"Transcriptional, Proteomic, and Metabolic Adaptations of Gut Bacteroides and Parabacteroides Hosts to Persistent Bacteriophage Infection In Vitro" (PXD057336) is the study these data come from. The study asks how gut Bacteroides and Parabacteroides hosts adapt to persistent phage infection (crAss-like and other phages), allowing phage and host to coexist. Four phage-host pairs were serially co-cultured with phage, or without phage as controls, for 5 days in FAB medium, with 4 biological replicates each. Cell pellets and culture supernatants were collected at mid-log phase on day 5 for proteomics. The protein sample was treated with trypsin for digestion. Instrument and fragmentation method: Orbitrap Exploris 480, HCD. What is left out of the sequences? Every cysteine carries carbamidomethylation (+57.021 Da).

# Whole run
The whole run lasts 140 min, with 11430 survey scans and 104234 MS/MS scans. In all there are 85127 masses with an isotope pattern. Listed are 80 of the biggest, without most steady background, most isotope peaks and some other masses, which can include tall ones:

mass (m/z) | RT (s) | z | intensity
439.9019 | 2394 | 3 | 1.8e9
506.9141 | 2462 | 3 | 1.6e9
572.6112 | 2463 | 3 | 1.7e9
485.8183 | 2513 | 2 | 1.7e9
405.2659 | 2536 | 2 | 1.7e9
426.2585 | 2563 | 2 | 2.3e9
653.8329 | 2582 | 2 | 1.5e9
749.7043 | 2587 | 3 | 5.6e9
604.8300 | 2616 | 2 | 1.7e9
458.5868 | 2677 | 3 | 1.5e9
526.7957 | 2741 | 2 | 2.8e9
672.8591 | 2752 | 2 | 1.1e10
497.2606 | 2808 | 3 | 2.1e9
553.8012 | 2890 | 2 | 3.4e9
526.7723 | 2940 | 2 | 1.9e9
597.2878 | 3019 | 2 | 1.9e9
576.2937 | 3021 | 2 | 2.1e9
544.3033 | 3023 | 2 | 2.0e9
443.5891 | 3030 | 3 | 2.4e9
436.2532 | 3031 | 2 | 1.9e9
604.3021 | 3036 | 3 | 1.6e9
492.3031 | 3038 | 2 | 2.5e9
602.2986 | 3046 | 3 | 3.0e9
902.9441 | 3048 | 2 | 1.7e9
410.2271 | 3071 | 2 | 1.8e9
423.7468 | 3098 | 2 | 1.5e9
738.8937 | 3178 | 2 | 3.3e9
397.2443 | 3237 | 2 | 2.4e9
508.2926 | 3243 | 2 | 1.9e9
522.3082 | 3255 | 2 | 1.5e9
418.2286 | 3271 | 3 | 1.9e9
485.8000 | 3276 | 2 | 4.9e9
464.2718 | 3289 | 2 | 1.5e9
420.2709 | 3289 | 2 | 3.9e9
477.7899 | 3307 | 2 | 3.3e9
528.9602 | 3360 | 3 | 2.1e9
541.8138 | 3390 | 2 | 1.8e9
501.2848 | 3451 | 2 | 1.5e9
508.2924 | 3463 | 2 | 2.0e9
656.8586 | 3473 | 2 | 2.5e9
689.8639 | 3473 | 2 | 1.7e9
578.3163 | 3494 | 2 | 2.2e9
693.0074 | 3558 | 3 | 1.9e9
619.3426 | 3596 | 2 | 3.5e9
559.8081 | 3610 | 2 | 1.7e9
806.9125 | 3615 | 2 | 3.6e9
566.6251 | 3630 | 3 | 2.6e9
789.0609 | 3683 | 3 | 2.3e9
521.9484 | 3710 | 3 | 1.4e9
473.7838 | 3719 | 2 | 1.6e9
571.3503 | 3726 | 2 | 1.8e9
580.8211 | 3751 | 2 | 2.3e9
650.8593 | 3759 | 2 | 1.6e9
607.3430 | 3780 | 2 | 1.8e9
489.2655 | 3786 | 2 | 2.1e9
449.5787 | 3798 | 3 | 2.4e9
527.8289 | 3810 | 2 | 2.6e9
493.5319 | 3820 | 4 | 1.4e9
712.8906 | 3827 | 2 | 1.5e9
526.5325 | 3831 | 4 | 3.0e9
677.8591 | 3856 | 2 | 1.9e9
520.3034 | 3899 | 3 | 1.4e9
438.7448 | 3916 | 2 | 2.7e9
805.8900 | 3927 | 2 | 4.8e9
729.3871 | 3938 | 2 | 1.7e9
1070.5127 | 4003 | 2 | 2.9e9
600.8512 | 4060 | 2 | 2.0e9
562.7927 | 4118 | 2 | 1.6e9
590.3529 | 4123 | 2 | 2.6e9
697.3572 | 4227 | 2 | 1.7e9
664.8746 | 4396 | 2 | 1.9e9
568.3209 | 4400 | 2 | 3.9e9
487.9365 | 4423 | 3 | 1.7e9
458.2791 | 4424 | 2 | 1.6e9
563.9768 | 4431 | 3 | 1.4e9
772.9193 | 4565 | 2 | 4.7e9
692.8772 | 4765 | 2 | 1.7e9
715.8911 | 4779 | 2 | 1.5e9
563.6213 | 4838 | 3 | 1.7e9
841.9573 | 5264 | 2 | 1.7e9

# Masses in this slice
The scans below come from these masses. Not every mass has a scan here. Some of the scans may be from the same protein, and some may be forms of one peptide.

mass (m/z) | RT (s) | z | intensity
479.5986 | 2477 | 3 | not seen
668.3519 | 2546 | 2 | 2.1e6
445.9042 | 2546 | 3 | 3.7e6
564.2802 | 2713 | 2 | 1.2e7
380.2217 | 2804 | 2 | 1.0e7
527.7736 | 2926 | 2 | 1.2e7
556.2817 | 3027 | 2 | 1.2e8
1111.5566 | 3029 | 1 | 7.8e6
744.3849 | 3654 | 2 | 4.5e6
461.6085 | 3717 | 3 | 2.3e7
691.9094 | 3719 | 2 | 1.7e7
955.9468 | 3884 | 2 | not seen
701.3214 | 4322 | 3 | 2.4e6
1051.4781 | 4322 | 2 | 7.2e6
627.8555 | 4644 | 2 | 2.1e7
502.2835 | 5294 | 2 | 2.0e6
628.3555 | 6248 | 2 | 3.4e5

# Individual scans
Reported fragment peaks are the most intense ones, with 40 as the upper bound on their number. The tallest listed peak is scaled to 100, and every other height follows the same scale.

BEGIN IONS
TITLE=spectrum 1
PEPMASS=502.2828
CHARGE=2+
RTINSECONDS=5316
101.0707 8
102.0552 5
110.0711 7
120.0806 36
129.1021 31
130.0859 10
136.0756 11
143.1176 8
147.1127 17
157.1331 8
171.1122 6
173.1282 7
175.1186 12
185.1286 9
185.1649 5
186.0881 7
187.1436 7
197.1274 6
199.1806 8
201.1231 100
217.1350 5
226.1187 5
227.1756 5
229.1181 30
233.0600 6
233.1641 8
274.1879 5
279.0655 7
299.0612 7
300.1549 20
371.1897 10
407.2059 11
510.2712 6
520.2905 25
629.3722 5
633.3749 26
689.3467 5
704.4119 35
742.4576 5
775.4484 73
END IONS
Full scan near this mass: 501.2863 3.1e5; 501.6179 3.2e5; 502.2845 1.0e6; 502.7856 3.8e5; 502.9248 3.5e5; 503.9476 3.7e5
ID: DIAALIMTR, confident, 99%
Protein: Glucuronyl hydrolase (EAJ06_20150, A0A4Q5H7H6, Bacteroides intestinalis)
Labelled peaks:
| m/z | ion |
|---|---|
| 157.1331 | int IA-28 |
| 175.1186 | y1 |
| 185.1286 | int IA |
| 199.1806 | int LI-28 |
| 201.1231 | a2 |
| 227.1756 | int LI |
| 229.1181 | b2 |
| 300.1549 | b3 |
| 371.1897 | b4 |
| 407.2059 | y3 |
| 520.2905 | y4 |
| 633.3749 | y5 |
| 704.4119 | y6 |
| 775.4484 | y7 |

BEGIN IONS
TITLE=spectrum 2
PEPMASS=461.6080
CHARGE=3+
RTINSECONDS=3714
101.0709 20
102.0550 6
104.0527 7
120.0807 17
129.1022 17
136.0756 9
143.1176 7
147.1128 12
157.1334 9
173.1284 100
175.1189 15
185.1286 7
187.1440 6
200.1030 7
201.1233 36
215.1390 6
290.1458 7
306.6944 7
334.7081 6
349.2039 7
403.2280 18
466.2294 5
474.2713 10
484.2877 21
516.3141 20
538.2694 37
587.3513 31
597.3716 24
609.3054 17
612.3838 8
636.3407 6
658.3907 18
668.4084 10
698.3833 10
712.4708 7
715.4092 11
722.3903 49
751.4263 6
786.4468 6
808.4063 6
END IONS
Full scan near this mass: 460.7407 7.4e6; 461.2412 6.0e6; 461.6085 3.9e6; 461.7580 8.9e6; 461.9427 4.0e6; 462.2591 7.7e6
ID: KNAAVLAQALIDR, confident, 99%
Protein: a variant or close relative of Serine hydroxymethyltransferase (glyA, Q8A9S7, Bacteroides thetaiotaomicron)
Labelled peaks:
| m/z | ion |
|---|---|
| 101.0709 | Imm-Q |
| 175.1189 | y1 |
| 290.1458 | y2 |
| 334.7081 | b7^2 |
| 349.2039 | y6-18^2 |
| 403.2280 | y3 |
| 484.2877 | b5 |
| 516.3141 | y4 |
| 587.3513 | y5 |
| 597.3716 | b6 |
| 668.4084 | b7 |
| 698.3833 | y6-17 |
| 715.4092 | y6 |
| 786.4468 | y7 |

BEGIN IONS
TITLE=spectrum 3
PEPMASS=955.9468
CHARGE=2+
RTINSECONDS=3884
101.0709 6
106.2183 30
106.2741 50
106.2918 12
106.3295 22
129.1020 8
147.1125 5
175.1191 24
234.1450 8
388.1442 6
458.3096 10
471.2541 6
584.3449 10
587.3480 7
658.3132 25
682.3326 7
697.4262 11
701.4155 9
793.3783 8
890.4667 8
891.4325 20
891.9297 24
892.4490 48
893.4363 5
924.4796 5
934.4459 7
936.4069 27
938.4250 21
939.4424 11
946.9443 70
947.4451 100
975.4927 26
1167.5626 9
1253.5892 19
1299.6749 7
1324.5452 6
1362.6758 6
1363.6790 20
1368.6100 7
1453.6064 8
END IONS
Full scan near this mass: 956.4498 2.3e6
ID: ETGRVDYDQMEEVALR, probable, 90%
Protein: Serine hydroxymethyltransferase (glyA, Q8A9S7, Bacteroides thetaiotaomicron)
Labelled peaks:
| m/z | ion |
|---|---|
| 101.0709 | Imm-Q |
| 175.1191 | y1 |
| 458.3096 | y4 |
| 587.3480 | y5 |
| 658.3132 | b6 |
| 891.4325 | y15^2 |
| 891.9297 | y15^2 13C |
| 936.4069 | b8 |
| 946.9443 | precursor-18^2 |
| 947.4451 | precursor-17^2 |
| 975.4927 | y8 |
| 1253.5892 | y10 |
| 1324.5452 | b11 |
| 1368.6100 | y11 |
| 1453.6064 | b12 |

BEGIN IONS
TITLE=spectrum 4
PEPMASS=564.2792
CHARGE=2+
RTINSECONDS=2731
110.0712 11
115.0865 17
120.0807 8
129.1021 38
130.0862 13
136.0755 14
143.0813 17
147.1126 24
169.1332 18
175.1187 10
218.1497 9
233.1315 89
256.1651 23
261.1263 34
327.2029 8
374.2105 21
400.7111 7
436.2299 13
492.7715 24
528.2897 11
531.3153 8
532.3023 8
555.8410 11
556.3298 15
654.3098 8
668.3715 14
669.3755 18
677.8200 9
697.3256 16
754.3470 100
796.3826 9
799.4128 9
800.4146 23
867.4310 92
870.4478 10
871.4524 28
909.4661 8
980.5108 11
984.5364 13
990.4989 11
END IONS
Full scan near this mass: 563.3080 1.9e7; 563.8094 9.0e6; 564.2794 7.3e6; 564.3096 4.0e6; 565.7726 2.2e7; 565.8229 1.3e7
ID: M[Oxidation]IIGGGSAYSR, confident, 99%
Protein: Serine hydroxymethyltransferase (glyA, Q8A9S7, Bacteroides thetaiotaomicron)
Labelled peaks:
| m/z | ion |
|---|---|
| 136.0755 | Imm-Y |
| 175.1187 | y1 |
| 233.1315 | a2 |
| 261.1263 | b2 |
| 374.2105 | b3 |
| 697.3256 | y7 |
| 754.3470 | y8 |
| 867.4310 | y9 |
| 980.5108 | y10 |
Likely interfering peptide: AALAMHAELAK [z=2] - b2 143.0813, y1 147.1126, y2 218.1497, b3 256.1651, b4 327.2029, y5 531.3153, y6 668.3715, y7 799.4128, y8 870.4478

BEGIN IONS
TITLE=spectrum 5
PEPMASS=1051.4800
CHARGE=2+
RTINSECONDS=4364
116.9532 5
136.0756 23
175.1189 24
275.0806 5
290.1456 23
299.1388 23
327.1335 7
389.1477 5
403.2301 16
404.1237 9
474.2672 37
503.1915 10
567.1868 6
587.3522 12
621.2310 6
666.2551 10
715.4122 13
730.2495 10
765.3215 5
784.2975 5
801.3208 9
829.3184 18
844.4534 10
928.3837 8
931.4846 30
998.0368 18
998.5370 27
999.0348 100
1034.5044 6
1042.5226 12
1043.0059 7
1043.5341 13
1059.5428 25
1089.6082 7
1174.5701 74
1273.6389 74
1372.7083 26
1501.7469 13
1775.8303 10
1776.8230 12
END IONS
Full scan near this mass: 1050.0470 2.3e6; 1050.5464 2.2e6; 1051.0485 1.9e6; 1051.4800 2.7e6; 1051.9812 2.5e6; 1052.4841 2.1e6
ID: YYGGCEVVDQSEQIAIDR, confident, 99%
Protein: Serine hydroxymethyltransferase (glyA, Q8A9S7, Bacteroides thetaiotaomicron)
Labelled peaks:
| m/z | ion |
|---|---|
| 136.0756 | Imm-Y |
| 175.1189 | y1 |
| 275.0806 | int GGC |
| 290.1456 | y2 |
| 299.1388 | a2 |
| 327.1335 | b2 |
| 389.1477 | int CEV |
| 403.2301 | y3 |
| 404.1237 | int GGCE |
| 474.2672 | y4 |
| 587.3522 | y5 |
| 715.4122 | y6 |
| 730.2495 | b6 |
| 801.3208 | a7 |
| 829.3184 | b7 |
| 844.4534 | y7 |
| 928.3837 | b8 |
| 931.4846 | y8 |
| 1042.5226 | y9-17 |
| 1043.5341 | y9-17 13C |
| 1059.5428 | y9 |
| 1174.5701 | y10 |
| 1273.6389 | y11 |
| 1372.7083 | y12 |
| 1501.7469 | y13 |
| 1775.8303 | y16 |
| 1776.8230 | y16 13C |

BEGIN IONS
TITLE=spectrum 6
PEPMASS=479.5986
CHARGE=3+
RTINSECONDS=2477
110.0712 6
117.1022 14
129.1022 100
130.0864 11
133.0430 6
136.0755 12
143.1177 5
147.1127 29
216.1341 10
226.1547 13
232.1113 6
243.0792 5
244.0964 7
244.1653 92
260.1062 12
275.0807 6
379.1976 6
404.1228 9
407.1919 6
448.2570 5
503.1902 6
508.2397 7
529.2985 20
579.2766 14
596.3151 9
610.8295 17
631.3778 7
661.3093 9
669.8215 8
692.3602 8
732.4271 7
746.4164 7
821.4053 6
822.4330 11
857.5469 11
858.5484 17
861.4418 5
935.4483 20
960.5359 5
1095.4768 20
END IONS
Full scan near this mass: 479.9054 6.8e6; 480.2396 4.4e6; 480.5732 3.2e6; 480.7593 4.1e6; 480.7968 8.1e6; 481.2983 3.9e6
ID: SKYPDLTGKVAEK picked at isotope +1, confident, 99%
Protein: Serine hydroxymethyltransferase (glyA, Q8A9S7, Bacteroides thetaiotaomicron)
Labelled peaks:
| m/z | ion |
|---|---|
| 129.1022 | y1-18 |
| 130.0864 | y1-17 |
| 136.0755 | Imm-Y |
| 147.1127 | y1 |
| 216.1341 | b2 |
| 379.1976 | b3 |
| 529.2985 | y10^2 |
| 610.8295 | y11^2 |
| 631.3778 | y6 |
| 732.4271 | y7 |
| 960.5359 | y9 |

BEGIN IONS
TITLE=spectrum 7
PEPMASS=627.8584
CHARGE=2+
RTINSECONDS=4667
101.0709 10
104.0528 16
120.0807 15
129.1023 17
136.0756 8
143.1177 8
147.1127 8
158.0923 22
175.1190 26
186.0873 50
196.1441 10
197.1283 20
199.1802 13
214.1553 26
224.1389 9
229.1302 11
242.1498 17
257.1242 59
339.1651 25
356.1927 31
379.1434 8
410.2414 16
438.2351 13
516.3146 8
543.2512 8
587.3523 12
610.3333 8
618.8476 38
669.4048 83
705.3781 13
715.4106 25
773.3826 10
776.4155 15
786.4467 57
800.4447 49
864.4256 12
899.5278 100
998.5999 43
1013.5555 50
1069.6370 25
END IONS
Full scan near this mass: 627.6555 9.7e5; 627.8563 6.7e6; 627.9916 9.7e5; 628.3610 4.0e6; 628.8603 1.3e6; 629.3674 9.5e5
Compared with scan 2, the neutral mass is about 128.10 Da lighter. The peaks in common include that scan's y1, y4, y5, y6 and y7. Moved by the same mass: scan 2's b5 to 356.1927 (b4 here).
ID: NAAVLAQALIDR, probable, 90%
Protein: a variant or close relative of Serine hydroxymethyltransferase (glyA, Q8A9S7, Bacteroides thetaiotaomicron)
Labelled peaks:
| m/z | ion |
|---|---|
| 101.0709 | Imm-Q |
| 158.0923 | a2 |
| 175.1190 | y1 |
| 186.0873 | b2 |
| 229.1302 | a3 |
| 242.1498 | int AAV |
| 257.1242 | b3 |
| 339.1651 | b4-17 |
| 356.1927 | b4 |
| 516.3146 | y4 |
| 587.3523 | y5 |
| 715.4106 | y6 |
| 786.4467 | y7 |
| 899.5278 | y8 |
| 998.5999 | y9 |
| 1069.6370 | y10 |

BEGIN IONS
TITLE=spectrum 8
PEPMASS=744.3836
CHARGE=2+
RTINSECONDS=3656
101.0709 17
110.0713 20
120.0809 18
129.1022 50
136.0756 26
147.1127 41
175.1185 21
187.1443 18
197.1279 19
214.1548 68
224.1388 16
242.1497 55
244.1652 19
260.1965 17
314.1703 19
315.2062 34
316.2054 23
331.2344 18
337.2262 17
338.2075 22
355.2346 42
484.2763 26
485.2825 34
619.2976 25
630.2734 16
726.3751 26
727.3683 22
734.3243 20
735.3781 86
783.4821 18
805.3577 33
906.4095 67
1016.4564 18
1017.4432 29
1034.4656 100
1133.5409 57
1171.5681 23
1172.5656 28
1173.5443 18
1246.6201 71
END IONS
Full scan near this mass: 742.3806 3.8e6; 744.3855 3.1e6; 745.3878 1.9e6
ID: QILVQTADNLCGR, confident, 99%
Protein: Glucuronyl hydrolase (EAJ06_20150, A0A4Q5H7H6, Bacteroides intestinalis)
Labelled peaks:
| m/z | ion |
|---|---|
| 101.0709 | a1 |
| 175.1185 | y1 |
| 214.1548 | a2 |
| 224.1388 | b2-18 |
| 242.1497 | b2 |
| 337.2262 | b3-18 |
| 338.2075 | b3-17 |
| 355.2346 | b3 |
| 619.2976 | y5 |
| 734.3243 | y6 |
| 735.3781 | precursor-18^2 |
| 805.3577 | y7 |
| 906.4095 | y8 |
| 1016.4564 | y9-18 |
| 1017.4432 | y9-17 |
| 1034.4656 | y9 |
| 1133.5409 | y10 |
| 1246.6201 | y11 |

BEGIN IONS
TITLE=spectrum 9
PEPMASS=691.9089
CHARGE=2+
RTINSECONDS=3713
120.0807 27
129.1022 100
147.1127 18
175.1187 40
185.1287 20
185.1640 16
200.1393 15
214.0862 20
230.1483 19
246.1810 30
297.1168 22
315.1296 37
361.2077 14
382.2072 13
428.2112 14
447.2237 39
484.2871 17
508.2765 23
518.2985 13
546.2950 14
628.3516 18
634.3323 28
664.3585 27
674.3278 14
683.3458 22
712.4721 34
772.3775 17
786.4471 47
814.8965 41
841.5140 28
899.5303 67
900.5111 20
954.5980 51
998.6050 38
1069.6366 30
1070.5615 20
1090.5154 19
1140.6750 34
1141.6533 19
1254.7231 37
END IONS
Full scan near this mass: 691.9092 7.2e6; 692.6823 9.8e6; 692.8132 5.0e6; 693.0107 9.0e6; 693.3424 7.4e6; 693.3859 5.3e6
Same neutral mass as scan 2, in a different charge state and at about the same time. The peaks in common include scan 2's b5, y1 and y7.
ID: KNAAVLAQALIDR, confident, 99%
Protein: a variant or close relative of Serine hydroxymethyltransferase (glyA, Q8A9S7, Bacteroides thetaiotaomicron)
Labelled peaks:
| m/z | ion |
|---|---|
| 175.1187 | y1 |
| 484.2871 | b5 |
| 786.4471 | y7 |
| 899.5303 | y8 |
| 998.6050 | y9 |
| 1069.6366 | y10 |
| 1140.6750 | y11 |
| 1254.7231 | y12 |

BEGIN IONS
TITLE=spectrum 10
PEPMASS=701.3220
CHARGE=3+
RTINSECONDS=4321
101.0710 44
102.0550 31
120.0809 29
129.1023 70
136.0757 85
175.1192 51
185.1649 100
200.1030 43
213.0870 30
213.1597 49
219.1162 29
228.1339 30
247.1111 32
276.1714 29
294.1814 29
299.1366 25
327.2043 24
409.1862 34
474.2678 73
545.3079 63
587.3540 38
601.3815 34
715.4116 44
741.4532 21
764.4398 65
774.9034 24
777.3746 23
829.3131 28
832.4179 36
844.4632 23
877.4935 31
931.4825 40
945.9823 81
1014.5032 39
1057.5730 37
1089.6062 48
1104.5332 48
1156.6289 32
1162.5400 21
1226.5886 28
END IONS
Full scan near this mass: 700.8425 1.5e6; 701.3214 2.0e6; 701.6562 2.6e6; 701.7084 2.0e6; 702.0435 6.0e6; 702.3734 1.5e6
The same neutral mass as scan 5, at another charge. Recurring here: scan 5's b7, y1, y4, y5, y6, y7 and y8.
ID: YYGGCEVVDQSEQIAIDR, probable, 90%
Protein: Serine hydroxymethyltransferase (glyA, Q8A9S7, Bacteroides thetaiotaomicron)
Labelled peaks:
| m/z | ion |
|---|---|
| 101.0710 | Imm-Q |
| 102.0550 | Imm-E |
| 136.0757 | Imm-Y |
| 175.1192 | y1 |
| 294.1814 | y5^2 |
| 299.1366 | a2 |
| 474.2678 | y4 |
| 587.3540 | y5 |
| 715.4116 | y6 |
| 829.3131 | b7 |
| 844.4632 | y7 |
| 931.4825 | y8 |
Likely interfering peptide: VINLDKDSEPDIYNAIKR [z=3] - b2 213.1597, b3 327.2043, y5 601.3815, y6 764.4398, y9 1089.6062, b11 1226.5886

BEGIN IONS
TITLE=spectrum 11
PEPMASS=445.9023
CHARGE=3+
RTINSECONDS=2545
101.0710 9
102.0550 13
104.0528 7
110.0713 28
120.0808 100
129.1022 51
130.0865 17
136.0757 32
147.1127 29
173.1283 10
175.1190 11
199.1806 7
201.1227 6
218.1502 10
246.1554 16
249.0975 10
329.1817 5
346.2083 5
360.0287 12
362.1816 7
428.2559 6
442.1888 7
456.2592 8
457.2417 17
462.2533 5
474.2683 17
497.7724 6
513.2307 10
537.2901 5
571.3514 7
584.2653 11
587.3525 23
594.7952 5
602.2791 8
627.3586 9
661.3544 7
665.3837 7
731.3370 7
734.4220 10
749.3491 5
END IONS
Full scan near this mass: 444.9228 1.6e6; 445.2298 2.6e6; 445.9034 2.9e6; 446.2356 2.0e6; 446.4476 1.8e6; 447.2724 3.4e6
ID: ESKDAAFLQQAK, confident, 99%
Protein: Glucuronyl hydrolase (EAJ06_20150, A0A4Q5H7H6, Bacteroides intestinalis)
Labelled peaks:
| m/z | ion |
|---|---|
| 101.0710 | Imm-Q |
| 102.0550 | a1 |
| 120.0808 | Imm-F |
| 129.1022 | y1-18 |
| 130.0865 | y1-17 |
| 147.1127 | y1 |
| 201.1227 | y2-17 |
| 218.1502 | y2 |
| 329.1817 | y3-17 |
| 346.2083 | y3 |
| 456.2592 | y4-18 |
| 457.2417 | y4-17 |
| 474.2683 | y4 |
| 513.2307 | b5-18 |
| 584.2653 | b6-18 |
| 587.3525 | y5 |
| 602.2791 | b6 |
| 731.3370 | b7-18 |
| 734.4220 | y6 |
| 749.3491 | b7 |

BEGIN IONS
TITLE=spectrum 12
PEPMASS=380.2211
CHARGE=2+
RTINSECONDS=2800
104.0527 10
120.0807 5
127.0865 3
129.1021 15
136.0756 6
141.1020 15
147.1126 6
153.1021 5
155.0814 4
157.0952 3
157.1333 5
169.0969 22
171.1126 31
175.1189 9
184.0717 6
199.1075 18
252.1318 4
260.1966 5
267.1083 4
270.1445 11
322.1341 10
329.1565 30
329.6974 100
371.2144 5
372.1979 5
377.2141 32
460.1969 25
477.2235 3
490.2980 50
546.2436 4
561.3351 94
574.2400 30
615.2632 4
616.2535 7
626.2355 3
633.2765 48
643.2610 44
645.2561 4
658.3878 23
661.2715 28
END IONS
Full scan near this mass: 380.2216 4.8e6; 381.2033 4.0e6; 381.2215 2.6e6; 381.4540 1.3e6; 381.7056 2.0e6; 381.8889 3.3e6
ID: TPAITTR, confident, 98%
Protein: Serine hydroxymethyltransferase (glyA, Q8A9S7, Bacteroides thetaiotaomicron)
Labelled peaks:
| m/z | ion |
|---|---|
| 141.1020 | int PA-28 |
| 169.0969 | int PA |
| 171.1126 | a2 |
| 175.1189 | y1 |
| 199.1075 | b2 |
| 252.1318 | b3-18 |
| 270.1445 | b3 |
| 329.6974 | y6^2 |
| 371.2144 | precursor-18^2 |
| 377.2141 | y3 |
| 490.2980 | y4 |
| 561.3351 | y5 |
| 658.3878 | y6 |

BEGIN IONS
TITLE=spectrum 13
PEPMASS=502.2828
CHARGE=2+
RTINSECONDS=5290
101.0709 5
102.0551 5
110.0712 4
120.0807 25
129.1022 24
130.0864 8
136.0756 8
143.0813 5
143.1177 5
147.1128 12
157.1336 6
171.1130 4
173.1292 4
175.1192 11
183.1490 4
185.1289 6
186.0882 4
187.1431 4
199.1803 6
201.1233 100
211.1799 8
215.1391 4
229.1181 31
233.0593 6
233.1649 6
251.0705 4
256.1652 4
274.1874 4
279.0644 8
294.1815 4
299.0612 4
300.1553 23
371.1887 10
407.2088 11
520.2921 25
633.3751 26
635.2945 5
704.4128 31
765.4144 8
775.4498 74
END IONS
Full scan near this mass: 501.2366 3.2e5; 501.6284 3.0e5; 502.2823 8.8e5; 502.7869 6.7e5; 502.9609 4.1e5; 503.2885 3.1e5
Same precursor as scan 1 and at about the same time. Shared peaks include that scan's b3, b4, y1, y3, y4, y5, y6 and y7.
ID: DIAALIMTR, confident, 99%
Protein: Glucuronyl hydrolase (EAJ06_20150, A0A4Q5H7H6, Bacteroides intestinalis)
Labelled peaks:
| m/z | ion |
|---|---|
| 143.0813 | int AA |
| 157.1336 | int IA-28 |
| 175.1192 | y1 |
| 185.1289 | int IA |
| 201.1233 | a2 |
| 229.1181 | b2 |
| 256.1652 | int IAA |
| 300.1553 | b3 |
| 371.1887 | b4 |
| 407.2088 | y3 |
| 520.2921 | y4 |
| 633.3751 | y5 |
| 704.4128 | y6 |
| 775.4498 | y7 |

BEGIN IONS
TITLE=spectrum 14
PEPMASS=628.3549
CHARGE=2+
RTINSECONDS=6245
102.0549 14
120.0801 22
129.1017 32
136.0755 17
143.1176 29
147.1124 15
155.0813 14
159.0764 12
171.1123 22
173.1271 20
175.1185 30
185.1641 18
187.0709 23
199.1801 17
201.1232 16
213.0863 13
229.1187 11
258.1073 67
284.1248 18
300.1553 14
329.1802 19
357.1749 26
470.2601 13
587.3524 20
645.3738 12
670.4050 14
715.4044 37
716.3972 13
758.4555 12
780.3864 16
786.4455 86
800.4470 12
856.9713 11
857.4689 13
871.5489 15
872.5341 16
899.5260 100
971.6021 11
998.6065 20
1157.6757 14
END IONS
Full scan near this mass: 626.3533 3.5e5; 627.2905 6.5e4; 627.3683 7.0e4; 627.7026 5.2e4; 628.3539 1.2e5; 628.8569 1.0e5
Against scan 7, the neutral mass is about 0.99 Da heavier. Shared peaks include that scan's y1, y5, y6, y7, y8 and y9.
ID: N[Deamidated]AAVLAQALIDR, confident, 98%
Protein: a variant or close relative of Serine hydroxymethyltransferase (glyA, Q8A9S7, Bacteroides thetaiotaomicron)
Labelled peaks:
| m/z | ion |
|---|---|
| 143.1176 | int AV-28 |
| 159.0764 | a2 |
| 171.1123 | int AV |
| 175.1185 | y1 |
| 187.0709 | b2 |
| 201.1232 | int ID-28 |
| 229.1187 | int ID |
| 258.1073 | b3 |
| 329.1802 | a4 |
| 357.1749 | b4 |
| 470.2601 | b5 |
| 587.3524 | y5 |
| 715.4044 | y6 |
| 786.4455 | y7 |
| 899.5260 | y8 |
| 998.6065 | y9 |

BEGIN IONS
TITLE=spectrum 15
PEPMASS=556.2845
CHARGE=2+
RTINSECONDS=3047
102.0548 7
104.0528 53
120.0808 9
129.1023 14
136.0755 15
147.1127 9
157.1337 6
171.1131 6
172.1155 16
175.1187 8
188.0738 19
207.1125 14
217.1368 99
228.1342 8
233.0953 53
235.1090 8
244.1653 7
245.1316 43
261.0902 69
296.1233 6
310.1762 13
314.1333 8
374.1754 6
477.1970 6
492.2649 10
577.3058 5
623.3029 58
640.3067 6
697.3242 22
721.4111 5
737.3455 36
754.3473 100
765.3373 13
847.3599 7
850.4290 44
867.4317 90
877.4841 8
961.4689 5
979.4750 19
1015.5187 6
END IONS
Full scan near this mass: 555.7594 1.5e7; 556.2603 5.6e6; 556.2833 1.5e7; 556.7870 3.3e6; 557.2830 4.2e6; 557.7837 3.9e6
Against scan 4, this peptide measures about 15.99 Da lighter. Recurring here: that scan's y1, y7, y8 and y9. Shifted by that mass: that scan's b2 to 245.1316.
ID: MIIGGGSAYSR, confident, 99%
Protein: Serine hydroxymethyltransferase (glyA, Q8A9S7, Bacteroides thetaiotaomicron)
Labelled peaks:
| m/z | ion |
|---|---|
| 104.0528 | Imm-M |
| 136.0755 | Imm-Y |
| 171.1131 | int IG |
| 175.1187 | y1 |
| 207.1125 | int AY-28 |
| 217.1368 | a2 |
| 228.1342 | int IGG |
| 235.1090 | int AY |
| 245.1316 | b2 |
| 640.3067 | y6 |
| 697.3242 | y7 |
| 754.3473 | y8 |
| 867.4317 | y9 |

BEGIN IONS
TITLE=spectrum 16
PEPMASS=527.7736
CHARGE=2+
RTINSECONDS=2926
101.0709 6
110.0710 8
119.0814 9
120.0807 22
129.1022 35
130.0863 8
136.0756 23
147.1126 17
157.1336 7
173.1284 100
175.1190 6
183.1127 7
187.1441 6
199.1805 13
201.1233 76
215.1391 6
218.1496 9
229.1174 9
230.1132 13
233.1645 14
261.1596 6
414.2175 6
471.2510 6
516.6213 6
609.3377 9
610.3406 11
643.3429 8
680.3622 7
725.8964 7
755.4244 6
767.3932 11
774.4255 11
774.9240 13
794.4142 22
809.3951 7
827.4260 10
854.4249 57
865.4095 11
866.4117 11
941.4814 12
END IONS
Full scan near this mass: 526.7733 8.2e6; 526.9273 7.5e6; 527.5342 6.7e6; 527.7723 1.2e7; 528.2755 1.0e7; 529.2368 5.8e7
ID: SLSSDAYLAK, confident, 99%
Protein: Glucuronyl hydrolase (EAJ06_20150, A0A4Q5H7H6, Bacteroides intestinalis)
Labelled peaks:
| m/z | ion |
|---|---|
| 129.1022 | y1-18 |
| 130.0863 | y1-17 |
| 136.0756 | Imm-Y |
| 147.1126 | y1 |
| 173.1284 | a2 |
| 183.1127 | b2-18 |
| 201.1233 | b2 |
| 218.1496 | y2 |
| 680.3622 | y6 |
| 767.3932 | y7 |
| 854.4249 | y8 |

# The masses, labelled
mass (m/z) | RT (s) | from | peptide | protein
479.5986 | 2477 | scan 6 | SKYPDLTGKVAEK picked at isotope +1 | glyA
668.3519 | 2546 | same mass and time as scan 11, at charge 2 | ESKDAAFLQQAK | Glucuronyl hydrolase (A0A4Q5H7H6)
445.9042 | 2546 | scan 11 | ESKDAAFLQQAK | Glucuronyl hydrolase (A0A4Q5H7H6)
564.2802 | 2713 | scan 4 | M[Oxidation]IIGGGSAYSR | glyA
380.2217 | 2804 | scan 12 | TPAITTR | glyA
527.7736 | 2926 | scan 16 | SLSSDAYLAK | Glucuronyl hydrolase (A0A4Q5H7H6)
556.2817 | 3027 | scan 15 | MIIGGGSAYSR | glyA
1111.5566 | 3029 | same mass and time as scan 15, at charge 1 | MIIGGGSAYSR | glyA
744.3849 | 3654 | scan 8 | QILVQTADNLCGR | Glucuronyl hydrolase (A0A4Q5H7H6)
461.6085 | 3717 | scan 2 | KNAAVLAQALIDR | a variant or close relative of glyA
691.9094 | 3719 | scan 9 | KNAAVLAQALIDR | a variant or close relative of glyA
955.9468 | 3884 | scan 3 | ETGRVDYDQMEEVALR | glyA
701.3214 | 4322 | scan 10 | YYGGCEVVDQSEQIAIDR | glyA
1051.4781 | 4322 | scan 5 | YYGGCEVVDQSEQIAIDR | glyA
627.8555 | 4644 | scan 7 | NAAVLAQALIDR | a variant or close relative of glyA
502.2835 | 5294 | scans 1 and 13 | DIAALIMTR | Glucuronyl hydrolase (A0A4Q5H7H6)
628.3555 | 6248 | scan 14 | N[Deamidated]AAVLAQALIDR | a variant or close relative of glyA

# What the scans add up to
- Scans 1, 8, 11, 13 and 16: 4 peptides of Glucuronyl hydrolase (EAJ06_20150, A0A4Q5H7H6, Bacteroides intestinalis). These scans cover residues 171-183, 292-312 and 369-378 of its 429 residues.
- Scans 2, 3, 4, 5, 6, 7, 9, 10, 12, 14 and 15: 7 peptides of Serine hydroxymethyltransferase (glyA, Q8A9S7, Bacteroides thetaiotaomicron) or of its close relatives.